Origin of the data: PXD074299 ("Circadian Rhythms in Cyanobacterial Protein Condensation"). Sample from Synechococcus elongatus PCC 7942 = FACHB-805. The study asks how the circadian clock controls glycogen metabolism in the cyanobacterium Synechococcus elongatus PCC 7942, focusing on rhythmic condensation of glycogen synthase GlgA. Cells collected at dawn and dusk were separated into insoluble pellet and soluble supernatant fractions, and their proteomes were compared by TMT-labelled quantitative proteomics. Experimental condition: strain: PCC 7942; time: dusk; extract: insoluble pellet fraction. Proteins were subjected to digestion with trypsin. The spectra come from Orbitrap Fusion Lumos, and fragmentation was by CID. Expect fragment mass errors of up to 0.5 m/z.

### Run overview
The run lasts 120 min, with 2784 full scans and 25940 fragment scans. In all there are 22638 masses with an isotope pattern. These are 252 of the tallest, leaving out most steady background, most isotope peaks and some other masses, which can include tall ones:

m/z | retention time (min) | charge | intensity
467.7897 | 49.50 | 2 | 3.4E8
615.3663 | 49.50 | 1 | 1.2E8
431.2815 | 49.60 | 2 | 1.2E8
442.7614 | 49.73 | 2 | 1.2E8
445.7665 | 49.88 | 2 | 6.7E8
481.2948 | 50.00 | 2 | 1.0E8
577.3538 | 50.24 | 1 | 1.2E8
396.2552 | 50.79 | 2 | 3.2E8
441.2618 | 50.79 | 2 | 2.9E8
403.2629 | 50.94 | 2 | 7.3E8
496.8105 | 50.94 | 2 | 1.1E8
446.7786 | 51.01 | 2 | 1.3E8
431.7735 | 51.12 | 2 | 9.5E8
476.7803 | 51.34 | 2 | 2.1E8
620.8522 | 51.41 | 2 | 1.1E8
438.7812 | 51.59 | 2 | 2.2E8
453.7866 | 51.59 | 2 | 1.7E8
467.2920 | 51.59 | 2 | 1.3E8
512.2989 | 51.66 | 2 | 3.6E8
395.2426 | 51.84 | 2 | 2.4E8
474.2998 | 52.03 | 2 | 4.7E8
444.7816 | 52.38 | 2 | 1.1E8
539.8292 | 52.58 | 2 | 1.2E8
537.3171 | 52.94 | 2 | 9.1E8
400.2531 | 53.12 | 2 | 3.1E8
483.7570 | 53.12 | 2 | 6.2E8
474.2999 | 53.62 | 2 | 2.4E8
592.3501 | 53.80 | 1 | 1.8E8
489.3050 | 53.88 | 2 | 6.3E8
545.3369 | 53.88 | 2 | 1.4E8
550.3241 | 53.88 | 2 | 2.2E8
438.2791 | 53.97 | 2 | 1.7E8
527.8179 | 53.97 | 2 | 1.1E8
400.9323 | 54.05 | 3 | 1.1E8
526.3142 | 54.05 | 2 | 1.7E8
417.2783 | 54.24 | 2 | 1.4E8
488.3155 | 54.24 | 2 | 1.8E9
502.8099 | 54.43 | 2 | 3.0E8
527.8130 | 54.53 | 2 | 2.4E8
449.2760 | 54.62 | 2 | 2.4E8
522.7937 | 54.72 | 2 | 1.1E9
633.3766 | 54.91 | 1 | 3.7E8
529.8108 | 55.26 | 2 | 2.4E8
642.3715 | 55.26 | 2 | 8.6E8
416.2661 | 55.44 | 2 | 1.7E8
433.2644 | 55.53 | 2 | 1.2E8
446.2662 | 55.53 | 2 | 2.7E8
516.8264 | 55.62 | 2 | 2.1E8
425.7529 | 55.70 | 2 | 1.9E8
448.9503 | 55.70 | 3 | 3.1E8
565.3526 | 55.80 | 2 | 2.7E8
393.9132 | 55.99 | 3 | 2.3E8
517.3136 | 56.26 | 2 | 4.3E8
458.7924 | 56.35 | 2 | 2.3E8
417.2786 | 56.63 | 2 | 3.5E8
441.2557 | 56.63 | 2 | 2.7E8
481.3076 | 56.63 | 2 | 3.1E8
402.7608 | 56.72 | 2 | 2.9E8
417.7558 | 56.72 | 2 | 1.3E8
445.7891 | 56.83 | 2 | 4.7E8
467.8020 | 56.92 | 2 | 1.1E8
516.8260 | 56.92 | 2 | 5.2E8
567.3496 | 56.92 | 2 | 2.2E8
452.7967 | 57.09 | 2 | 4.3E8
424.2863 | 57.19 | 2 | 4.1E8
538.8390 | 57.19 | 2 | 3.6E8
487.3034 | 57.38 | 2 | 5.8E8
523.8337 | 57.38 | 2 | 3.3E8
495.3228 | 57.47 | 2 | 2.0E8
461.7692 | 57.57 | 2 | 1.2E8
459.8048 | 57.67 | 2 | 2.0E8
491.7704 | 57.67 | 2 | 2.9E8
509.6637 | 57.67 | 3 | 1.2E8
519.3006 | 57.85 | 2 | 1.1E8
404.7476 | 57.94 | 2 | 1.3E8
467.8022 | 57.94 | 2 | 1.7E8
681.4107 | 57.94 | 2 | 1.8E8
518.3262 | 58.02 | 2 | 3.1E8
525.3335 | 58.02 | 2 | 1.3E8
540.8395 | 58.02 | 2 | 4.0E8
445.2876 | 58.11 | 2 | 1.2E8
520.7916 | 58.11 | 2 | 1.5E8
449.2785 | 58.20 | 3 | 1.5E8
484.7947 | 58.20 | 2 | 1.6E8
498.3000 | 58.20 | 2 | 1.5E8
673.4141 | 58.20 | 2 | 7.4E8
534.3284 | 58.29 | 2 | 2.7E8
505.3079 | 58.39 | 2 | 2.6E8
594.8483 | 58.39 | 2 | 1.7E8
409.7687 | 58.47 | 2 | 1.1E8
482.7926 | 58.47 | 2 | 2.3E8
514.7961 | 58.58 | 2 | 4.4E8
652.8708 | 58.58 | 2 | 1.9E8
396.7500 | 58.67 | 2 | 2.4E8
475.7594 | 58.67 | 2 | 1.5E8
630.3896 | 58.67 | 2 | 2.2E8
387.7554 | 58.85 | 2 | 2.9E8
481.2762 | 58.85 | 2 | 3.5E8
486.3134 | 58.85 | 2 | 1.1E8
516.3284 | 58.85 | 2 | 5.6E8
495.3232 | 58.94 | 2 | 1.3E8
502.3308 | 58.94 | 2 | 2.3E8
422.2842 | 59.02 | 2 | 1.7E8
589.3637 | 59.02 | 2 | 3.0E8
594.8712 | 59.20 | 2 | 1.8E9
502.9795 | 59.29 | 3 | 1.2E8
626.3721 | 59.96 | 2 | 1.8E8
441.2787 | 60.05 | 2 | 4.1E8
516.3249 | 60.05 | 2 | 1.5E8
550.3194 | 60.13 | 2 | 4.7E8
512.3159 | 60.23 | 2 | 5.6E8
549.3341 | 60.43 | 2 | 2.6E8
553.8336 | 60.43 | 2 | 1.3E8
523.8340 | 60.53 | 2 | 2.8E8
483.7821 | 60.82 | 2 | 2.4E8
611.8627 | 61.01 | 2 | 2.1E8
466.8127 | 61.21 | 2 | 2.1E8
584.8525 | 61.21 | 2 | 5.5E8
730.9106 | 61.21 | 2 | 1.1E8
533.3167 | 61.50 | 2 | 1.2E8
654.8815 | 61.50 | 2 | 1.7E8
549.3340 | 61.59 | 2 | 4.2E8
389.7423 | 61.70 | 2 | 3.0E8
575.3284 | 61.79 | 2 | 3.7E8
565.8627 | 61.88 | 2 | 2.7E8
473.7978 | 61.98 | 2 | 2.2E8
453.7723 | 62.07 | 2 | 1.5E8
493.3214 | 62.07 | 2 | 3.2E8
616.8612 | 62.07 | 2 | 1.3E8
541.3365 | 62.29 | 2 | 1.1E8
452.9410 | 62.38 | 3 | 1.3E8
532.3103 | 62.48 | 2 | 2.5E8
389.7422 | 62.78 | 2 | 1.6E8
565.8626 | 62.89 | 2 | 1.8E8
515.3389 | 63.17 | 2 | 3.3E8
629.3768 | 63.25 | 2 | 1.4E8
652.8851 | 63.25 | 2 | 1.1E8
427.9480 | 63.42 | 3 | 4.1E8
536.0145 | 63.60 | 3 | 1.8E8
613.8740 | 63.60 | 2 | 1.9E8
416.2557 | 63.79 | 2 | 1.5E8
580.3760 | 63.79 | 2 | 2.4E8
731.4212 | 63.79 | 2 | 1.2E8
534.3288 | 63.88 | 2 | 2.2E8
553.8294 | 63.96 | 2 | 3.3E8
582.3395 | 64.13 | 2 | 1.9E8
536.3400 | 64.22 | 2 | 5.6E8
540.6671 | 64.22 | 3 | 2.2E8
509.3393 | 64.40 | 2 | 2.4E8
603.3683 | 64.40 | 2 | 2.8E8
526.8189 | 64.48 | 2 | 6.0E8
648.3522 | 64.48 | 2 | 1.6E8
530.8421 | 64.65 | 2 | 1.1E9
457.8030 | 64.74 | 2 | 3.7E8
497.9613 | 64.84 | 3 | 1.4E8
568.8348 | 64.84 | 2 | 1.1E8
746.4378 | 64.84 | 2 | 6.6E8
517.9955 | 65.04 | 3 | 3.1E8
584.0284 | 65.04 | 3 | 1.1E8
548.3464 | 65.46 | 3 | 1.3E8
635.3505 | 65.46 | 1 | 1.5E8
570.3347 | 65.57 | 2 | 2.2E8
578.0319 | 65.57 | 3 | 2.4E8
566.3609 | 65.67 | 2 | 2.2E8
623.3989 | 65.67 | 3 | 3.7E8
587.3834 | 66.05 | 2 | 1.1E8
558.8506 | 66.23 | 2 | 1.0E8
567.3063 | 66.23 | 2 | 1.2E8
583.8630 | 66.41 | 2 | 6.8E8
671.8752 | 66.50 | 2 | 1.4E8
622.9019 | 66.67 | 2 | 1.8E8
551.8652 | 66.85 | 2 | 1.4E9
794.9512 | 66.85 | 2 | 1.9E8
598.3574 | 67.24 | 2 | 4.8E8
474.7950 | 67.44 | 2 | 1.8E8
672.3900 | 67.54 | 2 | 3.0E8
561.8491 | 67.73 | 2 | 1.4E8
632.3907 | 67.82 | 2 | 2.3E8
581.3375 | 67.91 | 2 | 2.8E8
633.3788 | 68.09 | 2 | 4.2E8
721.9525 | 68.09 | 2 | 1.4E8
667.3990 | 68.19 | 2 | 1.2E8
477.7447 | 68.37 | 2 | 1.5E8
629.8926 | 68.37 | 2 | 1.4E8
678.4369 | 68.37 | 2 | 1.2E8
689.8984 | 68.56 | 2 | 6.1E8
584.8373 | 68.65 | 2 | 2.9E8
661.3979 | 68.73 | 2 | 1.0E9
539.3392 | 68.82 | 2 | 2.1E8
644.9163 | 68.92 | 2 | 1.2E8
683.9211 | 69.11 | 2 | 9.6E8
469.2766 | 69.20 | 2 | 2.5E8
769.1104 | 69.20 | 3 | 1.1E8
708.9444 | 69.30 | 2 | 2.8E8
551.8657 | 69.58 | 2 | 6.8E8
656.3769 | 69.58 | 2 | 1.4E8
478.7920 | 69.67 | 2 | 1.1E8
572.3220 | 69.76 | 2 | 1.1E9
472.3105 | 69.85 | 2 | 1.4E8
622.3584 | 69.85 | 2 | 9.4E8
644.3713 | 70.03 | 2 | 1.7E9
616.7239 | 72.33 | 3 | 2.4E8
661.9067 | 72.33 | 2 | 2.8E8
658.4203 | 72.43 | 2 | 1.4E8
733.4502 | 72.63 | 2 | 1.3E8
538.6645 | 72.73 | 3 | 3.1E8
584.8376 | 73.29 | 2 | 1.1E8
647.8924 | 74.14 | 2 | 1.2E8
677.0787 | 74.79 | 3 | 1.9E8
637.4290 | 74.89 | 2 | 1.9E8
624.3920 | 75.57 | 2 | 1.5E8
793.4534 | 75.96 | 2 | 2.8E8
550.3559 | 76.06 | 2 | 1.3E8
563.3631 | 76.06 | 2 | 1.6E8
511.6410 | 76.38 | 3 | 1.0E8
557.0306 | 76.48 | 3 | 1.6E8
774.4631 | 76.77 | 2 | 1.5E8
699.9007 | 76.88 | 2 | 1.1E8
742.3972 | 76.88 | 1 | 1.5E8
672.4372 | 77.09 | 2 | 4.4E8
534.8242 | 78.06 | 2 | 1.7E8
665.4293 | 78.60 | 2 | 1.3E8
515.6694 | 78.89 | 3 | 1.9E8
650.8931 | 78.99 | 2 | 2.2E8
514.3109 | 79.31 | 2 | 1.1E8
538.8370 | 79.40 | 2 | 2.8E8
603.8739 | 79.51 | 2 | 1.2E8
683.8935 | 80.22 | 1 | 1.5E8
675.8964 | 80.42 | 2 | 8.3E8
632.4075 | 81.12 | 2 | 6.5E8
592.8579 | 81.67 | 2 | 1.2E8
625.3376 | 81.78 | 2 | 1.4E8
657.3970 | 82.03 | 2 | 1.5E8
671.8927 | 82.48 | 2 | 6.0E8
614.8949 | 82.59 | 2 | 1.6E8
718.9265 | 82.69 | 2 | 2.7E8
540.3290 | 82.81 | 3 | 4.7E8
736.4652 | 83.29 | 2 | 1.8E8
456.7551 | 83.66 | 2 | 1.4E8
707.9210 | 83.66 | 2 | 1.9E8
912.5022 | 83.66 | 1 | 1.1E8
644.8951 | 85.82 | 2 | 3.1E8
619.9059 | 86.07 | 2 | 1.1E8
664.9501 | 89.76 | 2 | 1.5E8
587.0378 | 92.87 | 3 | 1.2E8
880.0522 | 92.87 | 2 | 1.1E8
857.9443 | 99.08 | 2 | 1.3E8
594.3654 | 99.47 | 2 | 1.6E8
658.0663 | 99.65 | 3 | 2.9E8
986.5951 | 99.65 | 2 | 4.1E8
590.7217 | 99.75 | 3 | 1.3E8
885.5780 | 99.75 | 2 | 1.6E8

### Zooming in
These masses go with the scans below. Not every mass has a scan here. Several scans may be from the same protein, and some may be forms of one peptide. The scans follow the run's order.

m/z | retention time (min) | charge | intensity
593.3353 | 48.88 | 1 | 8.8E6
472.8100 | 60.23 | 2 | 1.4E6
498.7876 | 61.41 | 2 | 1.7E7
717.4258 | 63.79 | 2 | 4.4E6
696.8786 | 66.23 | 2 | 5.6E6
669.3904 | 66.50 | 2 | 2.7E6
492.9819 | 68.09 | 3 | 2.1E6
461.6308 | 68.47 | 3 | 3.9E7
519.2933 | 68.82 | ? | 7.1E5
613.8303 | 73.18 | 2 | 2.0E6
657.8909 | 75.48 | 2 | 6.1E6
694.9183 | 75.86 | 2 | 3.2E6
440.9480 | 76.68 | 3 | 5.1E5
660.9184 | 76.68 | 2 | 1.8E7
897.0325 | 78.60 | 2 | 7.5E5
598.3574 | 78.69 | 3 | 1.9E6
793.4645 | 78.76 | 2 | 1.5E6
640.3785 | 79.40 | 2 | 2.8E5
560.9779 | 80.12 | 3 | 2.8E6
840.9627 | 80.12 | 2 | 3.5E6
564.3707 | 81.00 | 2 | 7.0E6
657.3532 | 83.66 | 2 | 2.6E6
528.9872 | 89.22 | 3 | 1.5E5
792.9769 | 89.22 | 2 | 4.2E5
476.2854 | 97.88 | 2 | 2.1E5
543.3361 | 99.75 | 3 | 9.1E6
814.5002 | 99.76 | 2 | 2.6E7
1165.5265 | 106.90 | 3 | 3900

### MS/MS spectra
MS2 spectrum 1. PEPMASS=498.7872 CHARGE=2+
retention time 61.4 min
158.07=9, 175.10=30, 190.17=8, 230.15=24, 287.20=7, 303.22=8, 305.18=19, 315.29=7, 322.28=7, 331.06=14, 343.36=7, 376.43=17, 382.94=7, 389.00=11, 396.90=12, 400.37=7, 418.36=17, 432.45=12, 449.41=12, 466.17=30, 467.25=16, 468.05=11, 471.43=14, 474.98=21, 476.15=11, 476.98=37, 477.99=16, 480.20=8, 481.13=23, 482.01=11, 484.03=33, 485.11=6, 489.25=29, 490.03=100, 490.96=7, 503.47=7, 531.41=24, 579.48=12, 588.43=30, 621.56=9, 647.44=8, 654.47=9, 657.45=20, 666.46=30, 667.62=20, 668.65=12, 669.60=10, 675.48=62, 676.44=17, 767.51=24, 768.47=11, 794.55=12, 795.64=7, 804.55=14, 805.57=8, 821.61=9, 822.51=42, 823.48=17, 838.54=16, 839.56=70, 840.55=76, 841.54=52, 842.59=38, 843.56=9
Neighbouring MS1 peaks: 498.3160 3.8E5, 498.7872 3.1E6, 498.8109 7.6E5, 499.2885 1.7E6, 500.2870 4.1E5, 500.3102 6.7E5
ID: [TMT6plex]-TSIGSFR
Reliability: 99%
Source protein: 2-dehydro-3-deoxyphosphooctonate aldolase (kdsA, Q31KV0)
Peak identities: 175.10 (y1+) | 303.22 (a1+) | 305.18 (y2-NH3+) | 322.28 (y2+) | 400.37 (b2-H2O+) | 418.36 (b2+) | 466.17 (y4+) | 490.03 (precursor-H2O++) | 503.47 (a3+) | 531.41 (b3+) | 579.48 (y5+) | 588.43 (b4+) | 647.44 (a5+) | 657.45 (b5-H2O+) | 666.46 (y6+) | 675.48 (b5+) | 676.44 (b5+ isotope) | 794.55 (a6+) | 804.55 (b6-H2O+) | 805.57 (b6-H2O+ isotope) | 822.51 (b6+) | 823.48 (b6+ isotope)

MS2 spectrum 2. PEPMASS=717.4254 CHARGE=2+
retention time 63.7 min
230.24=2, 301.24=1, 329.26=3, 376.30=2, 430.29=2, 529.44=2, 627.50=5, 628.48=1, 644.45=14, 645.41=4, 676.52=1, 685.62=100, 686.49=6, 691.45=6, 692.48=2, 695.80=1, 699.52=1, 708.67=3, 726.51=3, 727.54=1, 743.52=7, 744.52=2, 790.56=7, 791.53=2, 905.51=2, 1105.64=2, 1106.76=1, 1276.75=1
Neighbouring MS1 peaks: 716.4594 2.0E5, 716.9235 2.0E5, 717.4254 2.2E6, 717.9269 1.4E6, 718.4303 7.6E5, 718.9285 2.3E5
ID: [TMT6plex]-VTVDVPAM[Oxidation]K[TMT6plex]
Reliability: 99%
Source protein: Uncharacterized protein (Synpcc7942_1632, Q31MQ7)
Peak identities: 301.24 (a1+) | 329.26 (b1+) | 376.30 (y1+) | 430.29 (b2+) | 529.44 (b3+) | 644.45 (b4+) | 645.41 (b4+ isotope) | 691.45 (y4+) | 692.48 (y4+ isotope) | 708.67 (precursor-H2O++) | 726.51 (b5-NH3+) | 727.54 (b5-NH3+ isotope) | 743.52 (b5+) | 744.52 (b5+ isotope) | 790.56 (y5+) | 791.53 (y5+ isotope) | 1105.64 (y8+) | 1106.76 (y8+ isotope)

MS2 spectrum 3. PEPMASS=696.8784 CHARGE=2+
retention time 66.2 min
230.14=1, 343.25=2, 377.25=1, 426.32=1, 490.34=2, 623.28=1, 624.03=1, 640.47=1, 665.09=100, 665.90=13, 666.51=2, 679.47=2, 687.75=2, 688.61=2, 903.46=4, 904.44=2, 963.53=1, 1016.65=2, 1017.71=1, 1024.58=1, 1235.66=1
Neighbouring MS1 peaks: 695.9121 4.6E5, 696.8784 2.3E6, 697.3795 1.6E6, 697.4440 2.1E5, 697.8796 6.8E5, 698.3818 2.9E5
ID: [TMT6plex]-M[Oxidation]LPTFQPSAR
Reliability: 90%
Source protein: HD/PDEase domain-containing protein (Synpcc7942_0831, Q31Q06)
Peak identities: 377.25 (b1+) | 490.34 (b2+) | 903.46 (y8+) | 904.44 (y8+ isotope) | 963.53 (b6+)

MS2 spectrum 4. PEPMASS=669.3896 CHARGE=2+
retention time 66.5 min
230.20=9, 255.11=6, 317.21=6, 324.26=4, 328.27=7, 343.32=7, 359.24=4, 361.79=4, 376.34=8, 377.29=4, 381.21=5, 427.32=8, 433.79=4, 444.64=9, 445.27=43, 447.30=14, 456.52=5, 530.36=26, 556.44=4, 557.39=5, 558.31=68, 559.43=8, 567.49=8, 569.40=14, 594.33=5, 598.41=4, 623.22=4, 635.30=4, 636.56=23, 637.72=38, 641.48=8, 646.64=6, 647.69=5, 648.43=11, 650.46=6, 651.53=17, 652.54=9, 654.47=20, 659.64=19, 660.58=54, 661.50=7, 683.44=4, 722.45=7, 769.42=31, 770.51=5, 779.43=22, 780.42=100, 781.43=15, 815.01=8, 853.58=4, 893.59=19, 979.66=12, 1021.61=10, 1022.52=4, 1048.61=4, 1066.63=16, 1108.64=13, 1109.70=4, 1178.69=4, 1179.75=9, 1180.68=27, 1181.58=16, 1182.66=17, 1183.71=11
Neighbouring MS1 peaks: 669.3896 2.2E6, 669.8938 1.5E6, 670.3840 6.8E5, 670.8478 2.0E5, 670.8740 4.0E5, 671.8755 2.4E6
ID: [TMT6plex]-SQIPNPLSPR
Reliability: 99%
Source protein: MoxR protein-like (Synpcc7942_1879, Q31M10)
Peak identities: 255.11 (y2-NH3+) | 317.21 (b1+) | 359.24 (y3+) | 427.32 (b2-H2O+) | 445.27 (b2+) | 447.30 (y8++) | 530.36 (a3+) | 558.31 (b3+) | 559.43 (b3+ isotope) | 569.40 (y5+) | 660.58 (precursor-H2O++) | 683.44 (y6+) | 769.42 (b5+) | 770.51 (b5+ isotope) | 780.42 (y7+) | 781.43 (y7+ isotope) | 893.59 (y8+) | 979.66 (b7+) | 1021.61 (y9+) | 1022.52 (y9+ isotope) | 1048.61 (b8-H2O+) | 1066.63 (b8+)

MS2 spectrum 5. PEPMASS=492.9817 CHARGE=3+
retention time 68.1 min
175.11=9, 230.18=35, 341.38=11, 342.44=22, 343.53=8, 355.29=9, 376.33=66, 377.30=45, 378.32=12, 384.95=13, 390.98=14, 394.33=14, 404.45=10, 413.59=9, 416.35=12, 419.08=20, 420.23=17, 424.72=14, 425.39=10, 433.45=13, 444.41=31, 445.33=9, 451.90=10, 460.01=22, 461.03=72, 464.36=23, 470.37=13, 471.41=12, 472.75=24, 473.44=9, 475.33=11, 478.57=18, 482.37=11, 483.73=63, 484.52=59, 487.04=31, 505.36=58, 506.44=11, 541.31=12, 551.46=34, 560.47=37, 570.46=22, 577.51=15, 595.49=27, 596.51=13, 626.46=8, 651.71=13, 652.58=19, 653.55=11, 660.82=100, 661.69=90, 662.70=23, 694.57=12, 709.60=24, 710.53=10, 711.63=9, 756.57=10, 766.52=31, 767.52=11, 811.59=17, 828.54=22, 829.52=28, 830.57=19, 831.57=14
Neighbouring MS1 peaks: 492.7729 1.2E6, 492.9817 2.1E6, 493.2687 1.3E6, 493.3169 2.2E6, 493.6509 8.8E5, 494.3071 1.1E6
ID: [TMT6plex]-RLIVGGFEK[TMT6plex]
Reliability: 99%
Source protein: Lysine--tRNA ligase (lysS, Q31KH4)
Peak identities: 355.29 (y4++) | 376.33 (y1+) | 384.95 (b5++) | 413.59 (b6++) | 433.45 (y6++) | 482.37 (b2-NH3+) | 505.36 (y2+) | 506.44 (y2+ isotope) | 551.46 (b8++) | 595.49 (b3-NH3+) | 596.51 (b3-NH3+ isotope) | 652.58 (y3+) | 709.60 (y4+) | 710.53 (y4+ isotope) | 766.52 (y5+) | 767.52 (y5+ isotope)

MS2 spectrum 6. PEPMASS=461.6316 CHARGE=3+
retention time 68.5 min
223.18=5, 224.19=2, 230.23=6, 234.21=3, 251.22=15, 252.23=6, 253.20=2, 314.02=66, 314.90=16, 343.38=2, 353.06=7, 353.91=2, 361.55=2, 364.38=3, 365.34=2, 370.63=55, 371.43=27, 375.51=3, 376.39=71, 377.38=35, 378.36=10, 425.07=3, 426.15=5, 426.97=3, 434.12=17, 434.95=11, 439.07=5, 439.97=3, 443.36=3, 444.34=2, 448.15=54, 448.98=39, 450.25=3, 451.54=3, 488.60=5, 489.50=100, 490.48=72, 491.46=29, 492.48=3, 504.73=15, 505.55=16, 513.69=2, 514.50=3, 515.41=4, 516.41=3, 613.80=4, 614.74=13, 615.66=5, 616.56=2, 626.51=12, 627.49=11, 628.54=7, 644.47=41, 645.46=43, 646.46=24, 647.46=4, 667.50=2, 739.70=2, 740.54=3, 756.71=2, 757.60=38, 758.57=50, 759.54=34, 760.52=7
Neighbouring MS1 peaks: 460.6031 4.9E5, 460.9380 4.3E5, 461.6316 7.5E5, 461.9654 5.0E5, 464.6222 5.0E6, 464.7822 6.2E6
ID: [TMT6plex]-IATELHLK[TMT6plex]
Reliability: 98%
Source protein: Lysine--tRNA ligase (lysS, Q31KH4)
Peak identities: 314.02 (b4-H2O++ or y3++) | 343.38 (b1+) | 370.63 (y4++) | 376.39 (y1+) | 448.15 (b6++) | 489.50 (y2+) | 504.73 (b7++) | 515.41 (b3+) | 626.51 (y3+) | 644.47 (b4+) | 757.60 (b5+)

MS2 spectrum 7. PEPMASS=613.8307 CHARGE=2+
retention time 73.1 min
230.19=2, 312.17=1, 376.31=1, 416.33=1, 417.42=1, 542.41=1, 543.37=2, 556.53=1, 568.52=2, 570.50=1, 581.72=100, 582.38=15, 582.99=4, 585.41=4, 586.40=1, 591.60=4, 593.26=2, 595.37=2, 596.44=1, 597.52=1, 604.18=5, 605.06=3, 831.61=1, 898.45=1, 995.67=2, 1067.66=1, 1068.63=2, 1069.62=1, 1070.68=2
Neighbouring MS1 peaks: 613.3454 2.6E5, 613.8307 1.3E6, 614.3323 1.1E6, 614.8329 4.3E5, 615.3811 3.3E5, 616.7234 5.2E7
ID: [TMT6plex]-M[Oxidation]NLFFPGR
Reliability: 90%
Source protein: Uncharacterized protein (sek0026, Q8GAA4)
Peak identities: 604.18 (b3+) | 995.67 (b6+)

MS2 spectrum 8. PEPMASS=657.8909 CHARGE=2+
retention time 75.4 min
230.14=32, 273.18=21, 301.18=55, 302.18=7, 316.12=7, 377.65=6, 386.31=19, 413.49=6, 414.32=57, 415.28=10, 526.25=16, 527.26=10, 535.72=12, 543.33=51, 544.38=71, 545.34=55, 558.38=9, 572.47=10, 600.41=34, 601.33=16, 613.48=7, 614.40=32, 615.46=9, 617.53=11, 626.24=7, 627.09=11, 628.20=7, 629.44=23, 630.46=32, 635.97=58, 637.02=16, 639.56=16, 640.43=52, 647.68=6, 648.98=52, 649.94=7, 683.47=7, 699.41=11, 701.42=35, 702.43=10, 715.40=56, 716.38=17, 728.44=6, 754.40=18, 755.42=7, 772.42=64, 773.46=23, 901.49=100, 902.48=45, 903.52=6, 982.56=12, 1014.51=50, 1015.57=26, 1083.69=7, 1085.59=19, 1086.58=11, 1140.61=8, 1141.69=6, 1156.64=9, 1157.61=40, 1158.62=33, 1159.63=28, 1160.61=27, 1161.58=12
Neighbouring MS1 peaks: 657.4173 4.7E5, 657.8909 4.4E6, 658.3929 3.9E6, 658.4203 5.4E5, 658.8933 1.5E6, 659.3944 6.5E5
ID: [TMT6plex]-AIWTAPLTGR
Reliability: 99%
Source protein: Uncharacterized protein (Synpcc7942_1875, Q31M14)
Peak identities: 273.18 (a1+) | 301.18 (b1+) | 316.12 (y3-NH3+) | 386.31 (a2+) | 414.32 (b2+) | 415.28 (b2+ isotope) | 526.25 (y5-NH3+) | 543.33 (y5+) | 572.47 (a3+) | 600.41 (b3+) | 601.33 (b3+ isotope) | 614.40 (y6+) | 615.46 (y6+ isotope) | 648.98 (precursor-H2O++) | 683.47 (b4-H2O+) | 701.42 (b4+) | 702.43 (b4+ isotope) | 715.40 (y7+) | 716.38 (y7+ isotope) | 754.40 (b5-H2O+) | 755.42 (b5-H2O+ isotope) | 772.42 (b5+) | 773.46 (b5+ isotope) | 901.49 (y8+) | 902.48 (y8+ isotope) | 982.56 (b7+) | 1014.51 (y9+) | 1015.57 (y9+ isotope) | 1083.69 (b8+) | 1140.61 (b9+) | 1141.69 (b9+ isotope)

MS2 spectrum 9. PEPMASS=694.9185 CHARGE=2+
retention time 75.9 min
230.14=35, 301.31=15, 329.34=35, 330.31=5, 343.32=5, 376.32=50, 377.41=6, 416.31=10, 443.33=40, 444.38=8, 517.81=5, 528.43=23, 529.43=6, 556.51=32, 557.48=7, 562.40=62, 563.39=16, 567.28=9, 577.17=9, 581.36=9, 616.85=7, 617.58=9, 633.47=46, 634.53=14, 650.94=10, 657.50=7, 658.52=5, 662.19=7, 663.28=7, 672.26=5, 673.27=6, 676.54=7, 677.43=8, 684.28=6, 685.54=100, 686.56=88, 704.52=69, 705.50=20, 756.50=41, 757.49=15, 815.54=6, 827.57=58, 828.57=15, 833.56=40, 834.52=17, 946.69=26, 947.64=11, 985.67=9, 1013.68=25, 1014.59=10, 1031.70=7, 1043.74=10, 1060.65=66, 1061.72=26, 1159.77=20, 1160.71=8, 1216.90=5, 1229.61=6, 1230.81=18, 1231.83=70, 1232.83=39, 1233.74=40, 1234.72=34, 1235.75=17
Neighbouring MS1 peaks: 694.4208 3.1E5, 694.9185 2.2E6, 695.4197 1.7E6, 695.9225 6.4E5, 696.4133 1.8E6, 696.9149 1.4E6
ID: [TMT6plex]-VNLEAAWK[TMT6plex]
Reliability: 99%
Source protein: Alpha-mannosidase (Synpcc7942_1703, Q31MI6)
Peak identities: 301.31 (a1+) | 329.34 (b1+) | 376.32 (y1+) | 377.41 (y1+ isotope) | 443.33 (b2+) | 444.38 (b2+ isotope) | 528.43 (a3+) | 556.51 (b3+) | 557.48 (b3+ isotope) | 562.40 (y2+) | 563.39 (y2+ isotope) | 633.47 (y3+) | 634.53 (y3+ isotope) | 657.50 (a4+) | 685.54 (b4+) | 704.52 (y4+) | 705.50 (y4+ isotope) | 756.50 (b5+) | 757.49 (b5+ isotope) | 815.54 (y5-H2O+) | 827.57 (b6+) | 828.57 (b6+ isotope) | 833.56 (y5+) | 834.52 (y5+ isotope) | 946.69 (y6+) | 947.64 (y6+ isotope) | 985.67 (a7+) | 1013.68 (b7+) | 1014.59 (b7+ isotope) | 1043.74 (y7-NH3+) | 1060.65 (y7+) | 1061.72 (y7+ isotope)

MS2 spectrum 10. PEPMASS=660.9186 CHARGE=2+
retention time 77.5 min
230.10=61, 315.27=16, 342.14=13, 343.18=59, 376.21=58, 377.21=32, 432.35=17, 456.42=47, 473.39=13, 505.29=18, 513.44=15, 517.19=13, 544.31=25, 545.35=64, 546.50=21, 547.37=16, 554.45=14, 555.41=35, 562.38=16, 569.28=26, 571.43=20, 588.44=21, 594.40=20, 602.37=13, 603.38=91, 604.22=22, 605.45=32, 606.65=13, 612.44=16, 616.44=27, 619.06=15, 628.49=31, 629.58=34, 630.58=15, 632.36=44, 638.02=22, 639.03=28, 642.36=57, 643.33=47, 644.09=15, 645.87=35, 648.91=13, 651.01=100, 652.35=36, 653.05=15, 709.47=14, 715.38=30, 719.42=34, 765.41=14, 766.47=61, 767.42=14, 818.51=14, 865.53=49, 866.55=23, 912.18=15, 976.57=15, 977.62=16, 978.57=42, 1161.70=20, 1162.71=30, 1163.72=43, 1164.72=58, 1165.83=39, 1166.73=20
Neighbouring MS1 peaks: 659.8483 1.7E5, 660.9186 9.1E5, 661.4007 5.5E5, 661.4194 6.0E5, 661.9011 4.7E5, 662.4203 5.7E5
Against scan 5, the neutral mass is about 156.10 Da lighter. The peaks in common include that scan's y1+, y2+, y3+, y4+ and y5+.
ID: [TMT6plex]-LIVGGFEK[TMT6plex]
Reliability: 99%
Source protein: Lysine--tRNA ligase (lysS, Q31KH4)
Peak identities: 315.27 (a1+) | 343.18 (b1+) | 376.21 (y1+) | 456.42 (b2+) | 505.29 (y2+) | 555.41 (b3+) | 594.40 (b4-H2O+) | 612.44 (b4+) | 652.35 (y3+) | 709.47 (y4+) | 766.47 (y5+) | 767.42 (y5+ isotope) | 865.53 (y6+) | 866.55 (y6+ isotope) | 978.57 (y7+)

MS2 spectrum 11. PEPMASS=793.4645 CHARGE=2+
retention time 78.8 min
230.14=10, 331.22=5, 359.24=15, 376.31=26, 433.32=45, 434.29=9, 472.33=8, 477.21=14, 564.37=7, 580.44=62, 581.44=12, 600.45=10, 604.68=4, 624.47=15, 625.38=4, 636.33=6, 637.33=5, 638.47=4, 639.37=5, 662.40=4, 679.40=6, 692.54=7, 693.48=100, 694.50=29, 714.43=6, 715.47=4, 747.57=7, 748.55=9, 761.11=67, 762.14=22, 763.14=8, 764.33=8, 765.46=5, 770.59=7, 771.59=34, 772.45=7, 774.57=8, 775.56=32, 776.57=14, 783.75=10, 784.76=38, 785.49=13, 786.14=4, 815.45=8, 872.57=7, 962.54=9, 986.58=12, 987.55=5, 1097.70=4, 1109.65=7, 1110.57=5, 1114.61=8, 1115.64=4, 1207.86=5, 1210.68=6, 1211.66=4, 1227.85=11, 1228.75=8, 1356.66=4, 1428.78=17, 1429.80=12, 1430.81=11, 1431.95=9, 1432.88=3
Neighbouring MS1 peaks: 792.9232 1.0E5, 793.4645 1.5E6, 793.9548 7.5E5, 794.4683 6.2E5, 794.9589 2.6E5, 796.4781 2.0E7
ID: no confident match

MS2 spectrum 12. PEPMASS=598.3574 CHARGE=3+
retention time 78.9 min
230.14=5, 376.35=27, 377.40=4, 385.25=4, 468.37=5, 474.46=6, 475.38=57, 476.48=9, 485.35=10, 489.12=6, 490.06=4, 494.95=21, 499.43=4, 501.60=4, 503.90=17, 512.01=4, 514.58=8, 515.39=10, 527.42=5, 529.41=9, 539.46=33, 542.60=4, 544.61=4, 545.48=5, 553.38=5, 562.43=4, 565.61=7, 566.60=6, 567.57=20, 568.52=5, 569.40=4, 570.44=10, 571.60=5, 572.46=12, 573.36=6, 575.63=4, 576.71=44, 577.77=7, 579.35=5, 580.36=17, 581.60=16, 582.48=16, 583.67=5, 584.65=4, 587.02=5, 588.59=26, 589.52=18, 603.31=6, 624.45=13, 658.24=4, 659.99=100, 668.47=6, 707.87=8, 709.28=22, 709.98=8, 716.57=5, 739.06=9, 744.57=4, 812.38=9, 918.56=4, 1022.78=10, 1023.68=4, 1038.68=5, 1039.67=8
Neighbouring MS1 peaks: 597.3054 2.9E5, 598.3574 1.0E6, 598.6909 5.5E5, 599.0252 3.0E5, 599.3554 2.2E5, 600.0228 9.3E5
ID: [TMT6plex]-LTNFETAAQIVK[TMT6plex]
Reliability: 90%
Source protein: protein O-GlcNAc transferase (Synpcc7942_0051, Q31S86)
Peak identities: 376.35 (y1+) | 377.40 (y1+ isotope) | 468.37 (b6++) | 475.38 (y2+) | 476.48 (y2+ isotope) | 494.95 (b7-H2O++) | 503.90 (b7++) | 539.46 (b8++) | 570.44 (y3-H2O+) | 571.60 (y3-H2O+ isotope) | 588.59 (y3+) | 659.99 (b10++) | 709.28 (b11++) | 716.57 (y4+)

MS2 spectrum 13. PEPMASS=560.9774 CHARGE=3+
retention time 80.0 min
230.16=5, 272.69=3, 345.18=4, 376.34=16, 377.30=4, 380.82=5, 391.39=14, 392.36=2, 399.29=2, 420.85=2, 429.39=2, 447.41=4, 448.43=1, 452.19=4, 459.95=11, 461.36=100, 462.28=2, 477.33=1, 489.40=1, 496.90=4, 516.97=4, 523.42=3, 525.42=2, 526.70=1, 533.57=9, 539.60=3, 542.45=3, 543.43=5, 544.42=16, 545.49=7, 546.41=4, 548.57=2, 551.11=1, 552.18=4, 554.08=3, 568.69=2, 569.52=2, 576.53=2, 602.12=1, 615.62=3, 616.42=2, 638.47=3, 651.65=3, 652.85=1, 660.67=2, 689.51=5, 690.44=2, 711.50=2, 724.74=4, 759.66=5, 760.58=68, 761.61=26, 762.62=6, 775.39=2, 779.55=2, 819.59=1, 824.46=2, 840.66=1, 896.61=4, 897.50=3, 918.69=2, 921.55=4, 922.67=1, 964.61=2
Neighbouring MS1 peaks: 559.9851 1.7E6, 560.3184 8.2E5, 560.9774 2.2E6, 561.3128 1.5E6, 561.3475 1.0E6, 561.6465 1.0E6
ID: [TMT6plex]-AQFLAPWDM[Oxidation]K[TMT6plex]
Reliability: 99%
Source protein: 2-dehydro-3-deoxyphosphooctonate aldolase (kdsA, Q31KV0)
Peak identities: 376.34 (y1+) | 377.30 (y1+ isotope) | 380.82 (b5++) | 461.36 (y5++) | 496.90 (y6++) | 523.42 (y2+) | 544.42 (y7-H2O++) | 576.53 (b3+) | 638.47 (y3+) | 689.51 (b4+) | 690.44 (b4+ isotope) | 760.58 (b5+) | 761.61 (b5+ isotope) | 824.46 (y4+) | 921.55 (y5+) | 922.67 (y5+ isotope)

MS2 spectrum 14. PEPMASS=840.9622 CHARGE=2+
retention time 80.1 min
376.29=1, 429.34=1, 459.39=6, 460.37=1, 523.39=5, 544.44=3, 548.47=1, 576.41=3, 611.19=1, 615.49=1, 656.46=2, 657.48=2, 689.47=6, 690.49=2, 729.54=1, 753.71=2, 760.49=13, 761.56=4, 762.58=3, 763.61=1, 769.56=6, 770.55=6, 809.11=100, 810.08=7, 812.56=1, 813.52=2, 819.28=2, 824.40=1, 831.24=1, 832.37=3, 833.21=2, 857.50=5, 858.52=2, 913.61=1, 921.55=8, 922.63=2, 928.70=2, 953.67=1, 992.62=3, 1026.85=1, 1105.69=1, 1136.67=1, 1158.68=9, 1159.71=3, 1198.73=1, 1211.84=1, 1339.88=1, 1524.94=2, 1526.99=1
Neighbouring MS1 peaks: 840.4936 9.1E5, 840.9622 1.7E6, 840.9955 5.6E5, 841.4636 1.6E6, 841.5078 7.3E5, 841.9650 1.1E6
The same neutral mass as scan 13, in a different charge state and at about the same time. Recurring here: that scan's b3+, b4+, b5+, y1+, y2+ and y5+.
ID: [TMT6plex]-AQFLAPWDM[Oxidation]K[TMT6plex]
Reliability: 99%
Source protein: 2-dehydro-3-deoxyphosphooctonate aldolase (kdsA, Q31KV0)
Peak identities: 376.29 (y1+) | 523.39 (y2+) | 544.44 (y7-H2O++) | 576.41 (b3+) | 689.47 (b4+) | 690.49 (b4+ isotope) | 760.49 (b5+) | 761.56 (b5+ isotope) | 857.50 (b6+) | 858.52 (b6+ isotope) | 921.55 (y5+) | 922.63 (y5+ isotope) | 992.62 (y6+) | 1158.68 (b8+) | 1159.71 (b8+ isotope)

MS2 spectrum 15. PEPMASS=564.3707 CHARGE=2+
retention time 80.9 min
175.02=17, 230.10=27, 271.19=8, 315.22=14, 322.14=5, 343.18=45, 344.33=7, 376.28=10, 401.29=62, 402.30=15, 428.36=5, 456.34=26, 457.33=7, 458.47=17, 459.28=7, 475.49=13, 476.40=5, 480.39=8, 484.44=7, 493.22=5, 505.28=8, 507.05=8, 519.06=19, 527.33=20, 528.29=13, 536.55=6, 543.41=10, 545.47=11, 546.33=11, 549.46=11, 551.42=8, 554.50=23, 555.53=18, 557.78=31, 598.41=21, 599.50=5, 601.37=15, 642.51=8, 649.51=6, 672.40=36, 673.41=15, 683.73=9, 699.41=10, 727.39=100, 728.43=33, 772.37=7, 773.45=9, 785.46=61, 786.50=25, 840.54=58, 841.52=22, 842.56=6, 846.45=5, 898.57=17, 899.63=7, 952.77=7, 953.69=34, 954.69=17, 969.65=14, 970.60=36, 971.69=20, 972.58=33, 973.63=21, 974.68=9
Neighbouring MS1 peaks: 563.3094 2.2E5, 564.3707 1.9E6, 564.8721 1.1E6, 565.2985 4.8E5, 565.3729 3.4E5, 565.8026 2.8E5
ID: [TMT6plex]-LLAAEILR
Reliability: 99%
Source protein: protein O-GlcNAc transferase (Synpcc7942_0051, Q31S86)
Peak identities: 175.02 (y1+) | 271.19 (y2-NH3+) | 315.22 (a1+) | 343.18 (b1+) | 401.29 (y3+) | 402.30 (y3+ isotope) | 428.36 (a2+) | 456.34 (b2+) | 457.33 (b2+ isotope) | 527.33 (b3+) | 598.41 (b4+) | 599.50 (b4+ isotope) | 601.37 (y5+) | 672.40 (y6+) | 673.41 (y6+ isotope) | 699.41 (a5+) | 727.39 (b5+) | 728.43 (b5+ isotope) | 785.46 (y7+) | 786.50 (y7+ isotope) | 840.54 (b6+) | 841.52 (b6+ isotope) | 953.69 (b7+) | 954.69 (b7+ isotope)

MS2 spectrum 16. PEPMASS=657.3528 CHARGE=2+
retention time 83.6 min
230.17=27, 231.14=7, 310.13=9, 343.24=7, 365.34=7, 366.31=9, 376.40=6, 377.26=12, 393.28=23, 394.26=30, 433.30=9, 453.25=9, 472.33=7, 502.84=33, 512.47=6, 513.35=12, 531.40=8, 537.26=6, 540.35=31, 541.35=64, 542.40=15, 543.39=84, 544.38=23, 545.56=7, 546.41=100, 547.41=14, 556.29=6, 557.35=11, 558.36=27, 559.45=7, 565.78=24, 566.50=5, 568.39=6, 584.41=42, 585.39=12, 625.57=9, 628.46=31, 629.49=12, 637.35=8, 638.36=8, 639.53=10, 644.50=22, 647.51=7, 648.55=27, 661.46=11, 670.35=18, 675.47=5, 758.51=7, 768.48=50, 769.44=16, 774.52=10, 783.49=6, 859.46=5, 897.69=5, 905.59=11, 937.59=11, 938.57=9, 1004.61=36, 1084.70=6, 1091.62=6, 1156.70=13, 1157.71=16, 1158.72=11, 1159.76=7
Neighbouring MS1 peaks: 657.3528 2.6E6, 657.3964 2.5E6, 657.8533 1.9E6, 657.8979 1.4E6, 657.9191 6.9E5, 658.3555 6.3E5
ID: no confident match

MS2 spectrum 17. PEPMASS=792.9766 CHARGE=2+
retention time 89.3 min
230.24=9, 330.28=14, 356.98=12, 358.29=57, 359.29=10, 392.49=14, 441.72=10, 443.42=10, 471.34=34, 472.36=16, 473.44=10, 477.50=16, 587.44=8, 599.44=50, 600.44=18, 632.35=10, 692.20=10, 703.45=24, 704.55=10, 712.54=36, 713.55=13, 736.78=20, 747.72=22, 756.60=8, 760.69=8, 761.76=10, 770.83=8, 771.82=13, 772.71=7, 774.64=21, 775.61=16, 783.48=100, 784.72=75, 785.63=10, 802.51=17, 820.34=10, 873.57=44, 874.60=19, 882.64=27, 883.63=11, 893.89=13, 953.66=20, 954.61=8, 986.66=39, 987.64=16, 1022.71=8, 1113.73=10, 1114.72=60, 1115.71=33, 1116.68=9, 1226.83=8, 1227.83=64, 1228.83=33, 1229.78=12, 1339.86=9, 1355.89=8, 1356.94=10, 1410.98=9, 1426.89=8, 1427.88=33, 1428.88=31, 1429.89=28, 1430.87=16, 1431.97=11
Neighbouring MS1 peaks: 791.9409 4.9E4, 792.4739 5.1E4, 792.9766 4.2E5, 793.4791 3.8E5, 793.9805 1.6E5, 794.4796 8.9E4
ID: [TMT6plex]-QIQLAVAC[Carbamidomethyl]LLAR
Reliability: 99%
Source protein: MoxR protein-like (Synpcc7942_1879, Q31M10)
Peak identities: 330.28 (a1+) | 358.29 (b1+) | 359.29 (y3+) | 443.42 (a2+) | 471.34 (b2+) | 472.36 (y4+) | 599.44 (b3+) | 600.44 (b3+ isotope) | 632.35 (y5+) | 703.45 (y6+) | 704.55 (y6+ isotope) | 712.54 (b4+) | 713.55 (b4+ isotope) | 783.48 (b5+) | 802.51 (y7+) | 873.57 (y8+) | 874.60 (y8+ isotope) | 882.64 (b6+) | 883.63 (b6+ isotope) | 953.66 (b7+) | 954.61 (b7+ isotope) | 986.66 (y9+) | 987.64 (y9+ isotope) | 1113.73 (b8+) | 1114.72 (y10+) | 1115.71 (y10+ isotope) | 1226.83 (b9+) | 1227.83 (y11+) | 1228.83 (y11+ isotope) | 1339.86 (b10+) | 1410.98 (b11+)

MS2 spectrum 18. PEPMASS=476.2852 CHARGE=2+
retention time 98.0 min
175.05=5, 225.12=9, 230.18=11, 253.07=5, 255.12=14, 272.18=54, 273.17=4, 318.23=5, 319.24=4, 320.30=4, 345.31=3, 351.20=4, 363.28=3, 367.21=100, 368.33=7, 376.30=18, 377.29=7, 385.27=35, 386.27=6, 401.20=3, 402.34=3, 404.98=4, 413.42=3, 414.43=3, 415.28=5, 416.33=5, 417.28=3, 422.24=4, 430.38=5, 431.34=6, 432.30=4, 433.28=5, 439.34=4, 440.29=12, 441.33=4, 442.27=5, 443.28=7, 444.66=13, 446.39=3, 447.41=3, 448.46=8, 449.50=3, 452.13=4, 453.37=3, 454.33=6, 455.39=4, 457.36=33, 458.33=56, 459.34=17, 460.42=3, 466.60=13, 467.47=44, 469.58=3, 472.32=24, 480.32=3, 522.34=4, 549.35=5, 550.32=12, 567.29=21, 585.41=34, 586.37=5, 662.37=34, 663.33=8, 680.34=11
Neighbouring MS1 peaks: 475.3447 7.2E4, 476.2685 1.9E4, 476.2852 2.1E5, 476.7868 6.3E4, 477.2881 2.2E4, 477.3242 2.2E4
ID: GVPIPVVDR
Reliability: 40%
Source protein: Uncharacterized protein (sek0026, Q8GAA4), if the peptide is right
Peak identities: 175.05 (y1+) | 367.21 (b4+) | 368.33 (b4+ isotope) | 467.47 (precursor-H2O++) | 567.29 (y5-H2O+) | 585.41 (y5+) | 586.37 (y5+ isotope) | 662.37 (b7+) | 663.33 (b7+ isotope) | 680.34 (y6-H2O+)

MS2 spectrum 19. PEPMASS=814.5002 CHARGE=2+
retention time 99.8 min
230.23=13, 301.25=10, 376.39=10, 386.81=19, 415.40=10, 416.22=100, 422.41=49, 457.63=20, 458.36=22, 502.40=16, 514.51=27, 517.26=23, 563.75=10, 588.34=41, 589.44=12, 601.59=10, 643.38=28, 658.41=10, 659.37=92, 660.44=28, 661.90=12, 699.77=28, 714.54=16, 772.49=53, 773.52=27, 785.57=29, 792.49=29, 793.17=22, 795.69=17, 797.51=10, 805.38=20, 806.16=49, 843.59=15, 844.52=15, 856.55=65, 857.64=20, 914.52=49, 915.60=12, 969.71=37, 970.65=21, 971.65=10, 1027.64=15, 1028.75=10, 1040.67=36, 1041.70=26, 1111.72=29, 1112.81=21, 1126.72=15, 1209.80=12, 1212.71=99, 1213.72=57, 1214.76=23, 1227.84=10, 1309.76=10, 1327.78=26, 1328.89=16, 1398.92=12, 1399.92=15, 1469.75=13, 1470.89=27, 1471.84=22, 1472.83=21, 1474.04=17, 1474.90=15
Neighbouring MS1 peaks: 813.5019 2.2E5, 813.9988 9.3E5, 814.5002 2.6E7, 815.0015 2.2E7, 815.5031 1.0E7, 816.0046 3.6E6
ID: [TMT6plex]-ADTAAIAALVTLLR
Reliability: 99%
Source protein: Alpha-mannosidase (Synpcc7942_1703, Q31MI6)
Peak identities: 301.25 (b1+) | 416.22 (b2+) | 502.40 (y4+) | 517.26 (b3+) | 588.34 (b4+) | 589.44 (b4+ isotope) | 659.37 (b5+) | 660.44 (b5+ isotope) | 714.54 (y6+) | 772.49 (b6+) | 773.52 (b6+ isotope) | 785.57 (y7+) | 805.38 (precursor-H2O++) | 843.59 (b7+) | 856.55 (y8+) | 857.64 (y8+ isotope) | 914.52 (b8+) | 915.60 (b8+ isotope) | 969.71 (y9+) | 970.65 (y9+ isotope) | 1027.64 (b9+) | 1028.75 (b9+ isotope) | 1040.67 (y10+) | 1041.70 (y10+ isotope) | 1111.72 (y11+) | 1112.81 (y11+ isotope) | 1126.72 (b10+) | 1209.80 (b11-H2O+) | 1212.71 (y12+) | 1213.72 (y12+ isotope) | 1227.84 (b11+) | 1309.76 (y13-H2O+) | 1327.78 (y13+) | 1328.89 (y13+ isotope)

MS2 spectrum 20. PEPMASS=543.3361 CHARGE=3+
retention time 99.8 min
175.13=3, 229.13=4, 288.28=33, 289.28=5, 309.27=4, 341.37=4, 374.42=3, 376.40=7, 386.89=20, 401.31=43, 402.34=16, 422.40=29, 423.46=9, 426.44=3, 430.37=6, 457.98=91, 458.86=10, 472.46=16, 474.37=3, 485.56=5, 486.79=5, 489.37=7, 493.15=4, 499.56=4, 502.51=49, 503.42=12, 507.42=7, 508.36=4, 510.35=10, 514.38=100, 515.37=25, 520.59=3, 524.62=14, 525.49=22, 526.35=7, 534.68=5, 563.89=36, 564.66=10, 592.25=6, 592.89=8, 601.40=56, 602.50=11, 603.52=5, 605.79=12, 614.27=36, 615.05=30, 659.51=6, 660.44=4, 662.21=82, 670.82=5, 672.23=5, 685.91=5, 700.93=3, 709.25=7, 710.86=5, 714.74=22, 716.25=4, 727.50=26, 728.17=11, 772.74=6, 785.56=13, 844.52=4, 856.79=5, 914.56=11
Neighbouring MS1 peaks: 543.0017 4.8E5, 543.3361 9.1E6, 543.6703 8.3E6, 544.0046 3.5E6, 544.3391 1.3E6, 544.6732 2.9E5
Same neutral mass as scan 19, in a different charge state and at about the same time. The peaks in common include that scan's b5+, b8+, y4+ and y7+.
ID: [TMT6plex]-ADTAAIAALVTLLR
Reliability: 99%
Source protein: Alpha-mannosidase (Synpcc7942_1703, Q31MI6)
Peak identities: 175.13 (y1+) | 288.28 (y2+) | 386.89 (b6++) | 401.31 (y3+) | 402.34 (y3+ isotope) | 422.40 (b7++) | 457.98 (b8++) | 485.56 (y9++) | 489.37 (a3+) | 502.51 (y4+) | 503.42 (y4+ isotope) | 514.38 (b9++) | 563.89 (b10++) | 601.40 (y5+) | 602.50 (y5+ isotope) | 614.27 (b11++) | 659.51 (b5+) | 662.21 (b12-H2O++) | 727.50 (b13++) | 785.56 (y7+) | 914.56 (b8+)

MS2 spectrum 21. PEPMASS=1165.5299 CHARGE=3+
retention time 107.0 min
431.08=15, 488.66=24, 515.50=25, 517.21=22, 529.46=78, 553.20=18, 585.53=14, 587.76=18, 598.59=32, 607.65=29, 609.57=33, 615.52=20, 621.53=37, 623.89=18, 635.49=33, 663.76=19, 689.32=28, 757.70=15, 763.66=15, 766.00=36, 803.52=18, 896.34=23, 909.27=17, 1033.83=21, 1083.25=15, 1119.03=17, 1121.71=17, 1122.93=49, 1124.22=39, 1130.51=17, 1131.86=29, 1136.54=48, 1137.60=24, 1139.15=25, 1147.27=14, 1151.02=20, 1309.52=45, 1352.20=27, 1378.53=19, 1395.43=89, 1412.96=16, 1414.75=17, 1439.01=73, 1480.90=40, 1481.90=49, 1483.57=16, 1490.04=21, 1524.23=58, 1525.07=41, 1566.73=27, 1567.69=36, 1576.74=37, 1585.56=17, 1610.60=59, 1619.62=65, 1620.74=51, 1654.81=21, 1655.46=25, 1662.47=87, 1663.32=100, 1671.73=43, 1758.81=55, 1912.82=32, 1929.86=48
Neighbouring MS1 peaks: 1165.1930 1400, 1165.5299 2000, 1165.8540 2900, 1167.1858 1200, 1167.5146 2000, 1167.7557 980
ID: unidentified

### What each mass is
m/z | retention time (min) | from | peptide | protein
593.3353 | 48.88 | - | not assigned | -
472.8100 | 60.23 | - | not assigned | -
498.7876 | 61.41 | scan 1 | [TMT6plex]-TSIGSFR | kdsA
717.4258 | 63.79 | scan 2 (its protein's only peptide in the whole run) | [TMT6plex]-VTVDVPAM[Oxidation]K[TMT6plex] | Uncharacterized protein (Q31MQ7) (rests on one peptide)
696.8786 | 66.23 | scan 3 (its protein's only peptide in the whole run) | [TMT6plex]-M[Oxidation]LPTFQPSAR | HD/PDEase domain-containing protein (Q31Q06) (rests on one peptide)
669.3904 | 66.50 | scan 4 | [TMT6plex]-SQIPNPLSPR | MoxR protein-like (Q31M10)
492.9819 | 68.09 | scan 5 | [TMT6plex]-RLIVGGFEK[TMT6plex] | lysS
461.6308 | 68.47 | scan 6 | [TMT6plex]-IATELHLK[TMT6plex] | lysS
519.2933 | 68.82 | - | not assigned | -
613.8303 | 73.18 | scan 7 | [TMT6plex]-M[Oxidation]NLFFPGR | Uncharacterized protein (Q8GAA4)
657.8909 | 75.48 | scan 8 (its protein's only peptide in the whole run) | [TMT6plex]-AIWTAPLTGR | Uncharacterized protein (Q31M14) (rests on one peptide)
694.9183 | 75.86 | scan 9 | [TMT6plex]-VNLEAAWK[TMT6plex] | Alpha-mannosidase (Q31MI6)
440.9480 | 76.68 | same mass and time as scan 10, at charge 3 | [TMT6plex]-LIVGGFEK[TMT6plex] | lysS
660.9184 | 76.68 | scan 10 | [TMT6plex]-LIVGGFEK[TMT6plex] | lysS
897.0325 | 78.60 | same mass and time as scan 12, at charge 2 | [TMT6plex]-LTNFETAAQIVK[TMT6plex] | protein O-GlcNAc transferase (Q31S86)
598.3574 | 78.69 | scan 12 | [TMT6plex]-LTNFETAAQIVK[TMT6plex] | protein O-GlcNAc transferase (Q31S86)
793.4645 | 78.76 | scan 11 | not assigned | -
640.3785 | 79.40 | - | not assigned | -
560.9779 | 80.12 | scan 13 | [TMT6plex]-AQFLAPWDM[Oxidation]K[TMT6plex] | kdsA
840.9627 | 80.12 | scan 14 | [TMT6plex]-AQFLAPWDM[Oxidation]K[TMT6plex] | kdsA
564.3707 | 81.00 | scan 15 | [TMT6plex]-LLAAEILR | protein O-GlcNAc transferase (Q31S86)
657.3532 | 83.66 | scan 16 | not assigned | -
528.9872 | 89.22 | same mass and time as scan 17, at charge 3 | [TMT6plex]-QIQLAVAC[Carbamidomethyl]LLAR | MoxR protein-like (Q31M10)
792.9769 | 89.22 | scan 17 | [TMT6plex]-QIQLAVAC[Carbamidomethyl]LLAR | MoxR protein-like (Q31M10)
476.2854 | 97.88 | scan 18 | GVPIPVVDR (only a guess) | Uncharacterized protein (Q8GAA4), if the peptide is right
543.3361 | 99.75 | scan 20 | [TMT6plex]-ADTAAIAALVTLLR | Alpha-mannosidase (Q31MI6)
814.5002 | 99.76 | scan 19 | [TMT6plex]-ADTAAIAALVTLLR | Alpha-mannosidase (Q31MI6)
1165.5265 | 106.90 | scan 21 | not assigned | -

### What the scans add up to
- Scans 1, 13 and 14: 2 peptides of 2-dehydro-3-deoxyphosphooctonate aldolase (kdsA, Q31KV0). These scans cover residues 68-74 and 144-153 of its 284 residues.
- Scans 4 and 17: 2 peptides of MoxR protein-like (Synpcc7942_1879, Q31M10). These scans cover residues 30-41 and 241-250 of its 312 residues.
- Scans 5, 6 and 10: 3 peptides of Lysine--tRNA ligase (lysS, Q31KH4). These scans cover residues 230-246 of its 504 residues.
- Scans 9, 19 and 20: 2 peptides of Alpha-mannosidase (Synpcc7942_1703, Q31MI6). These scans cover residues 13-26 and 546-553 of its 1025 residues.
- Scans 12 and 15: 2 peptides of protein O-GlcNAc transferase (Synpcc7942_0051, Q31S86). These scans cover residues 149-156 and 327-338 of its 633 residues.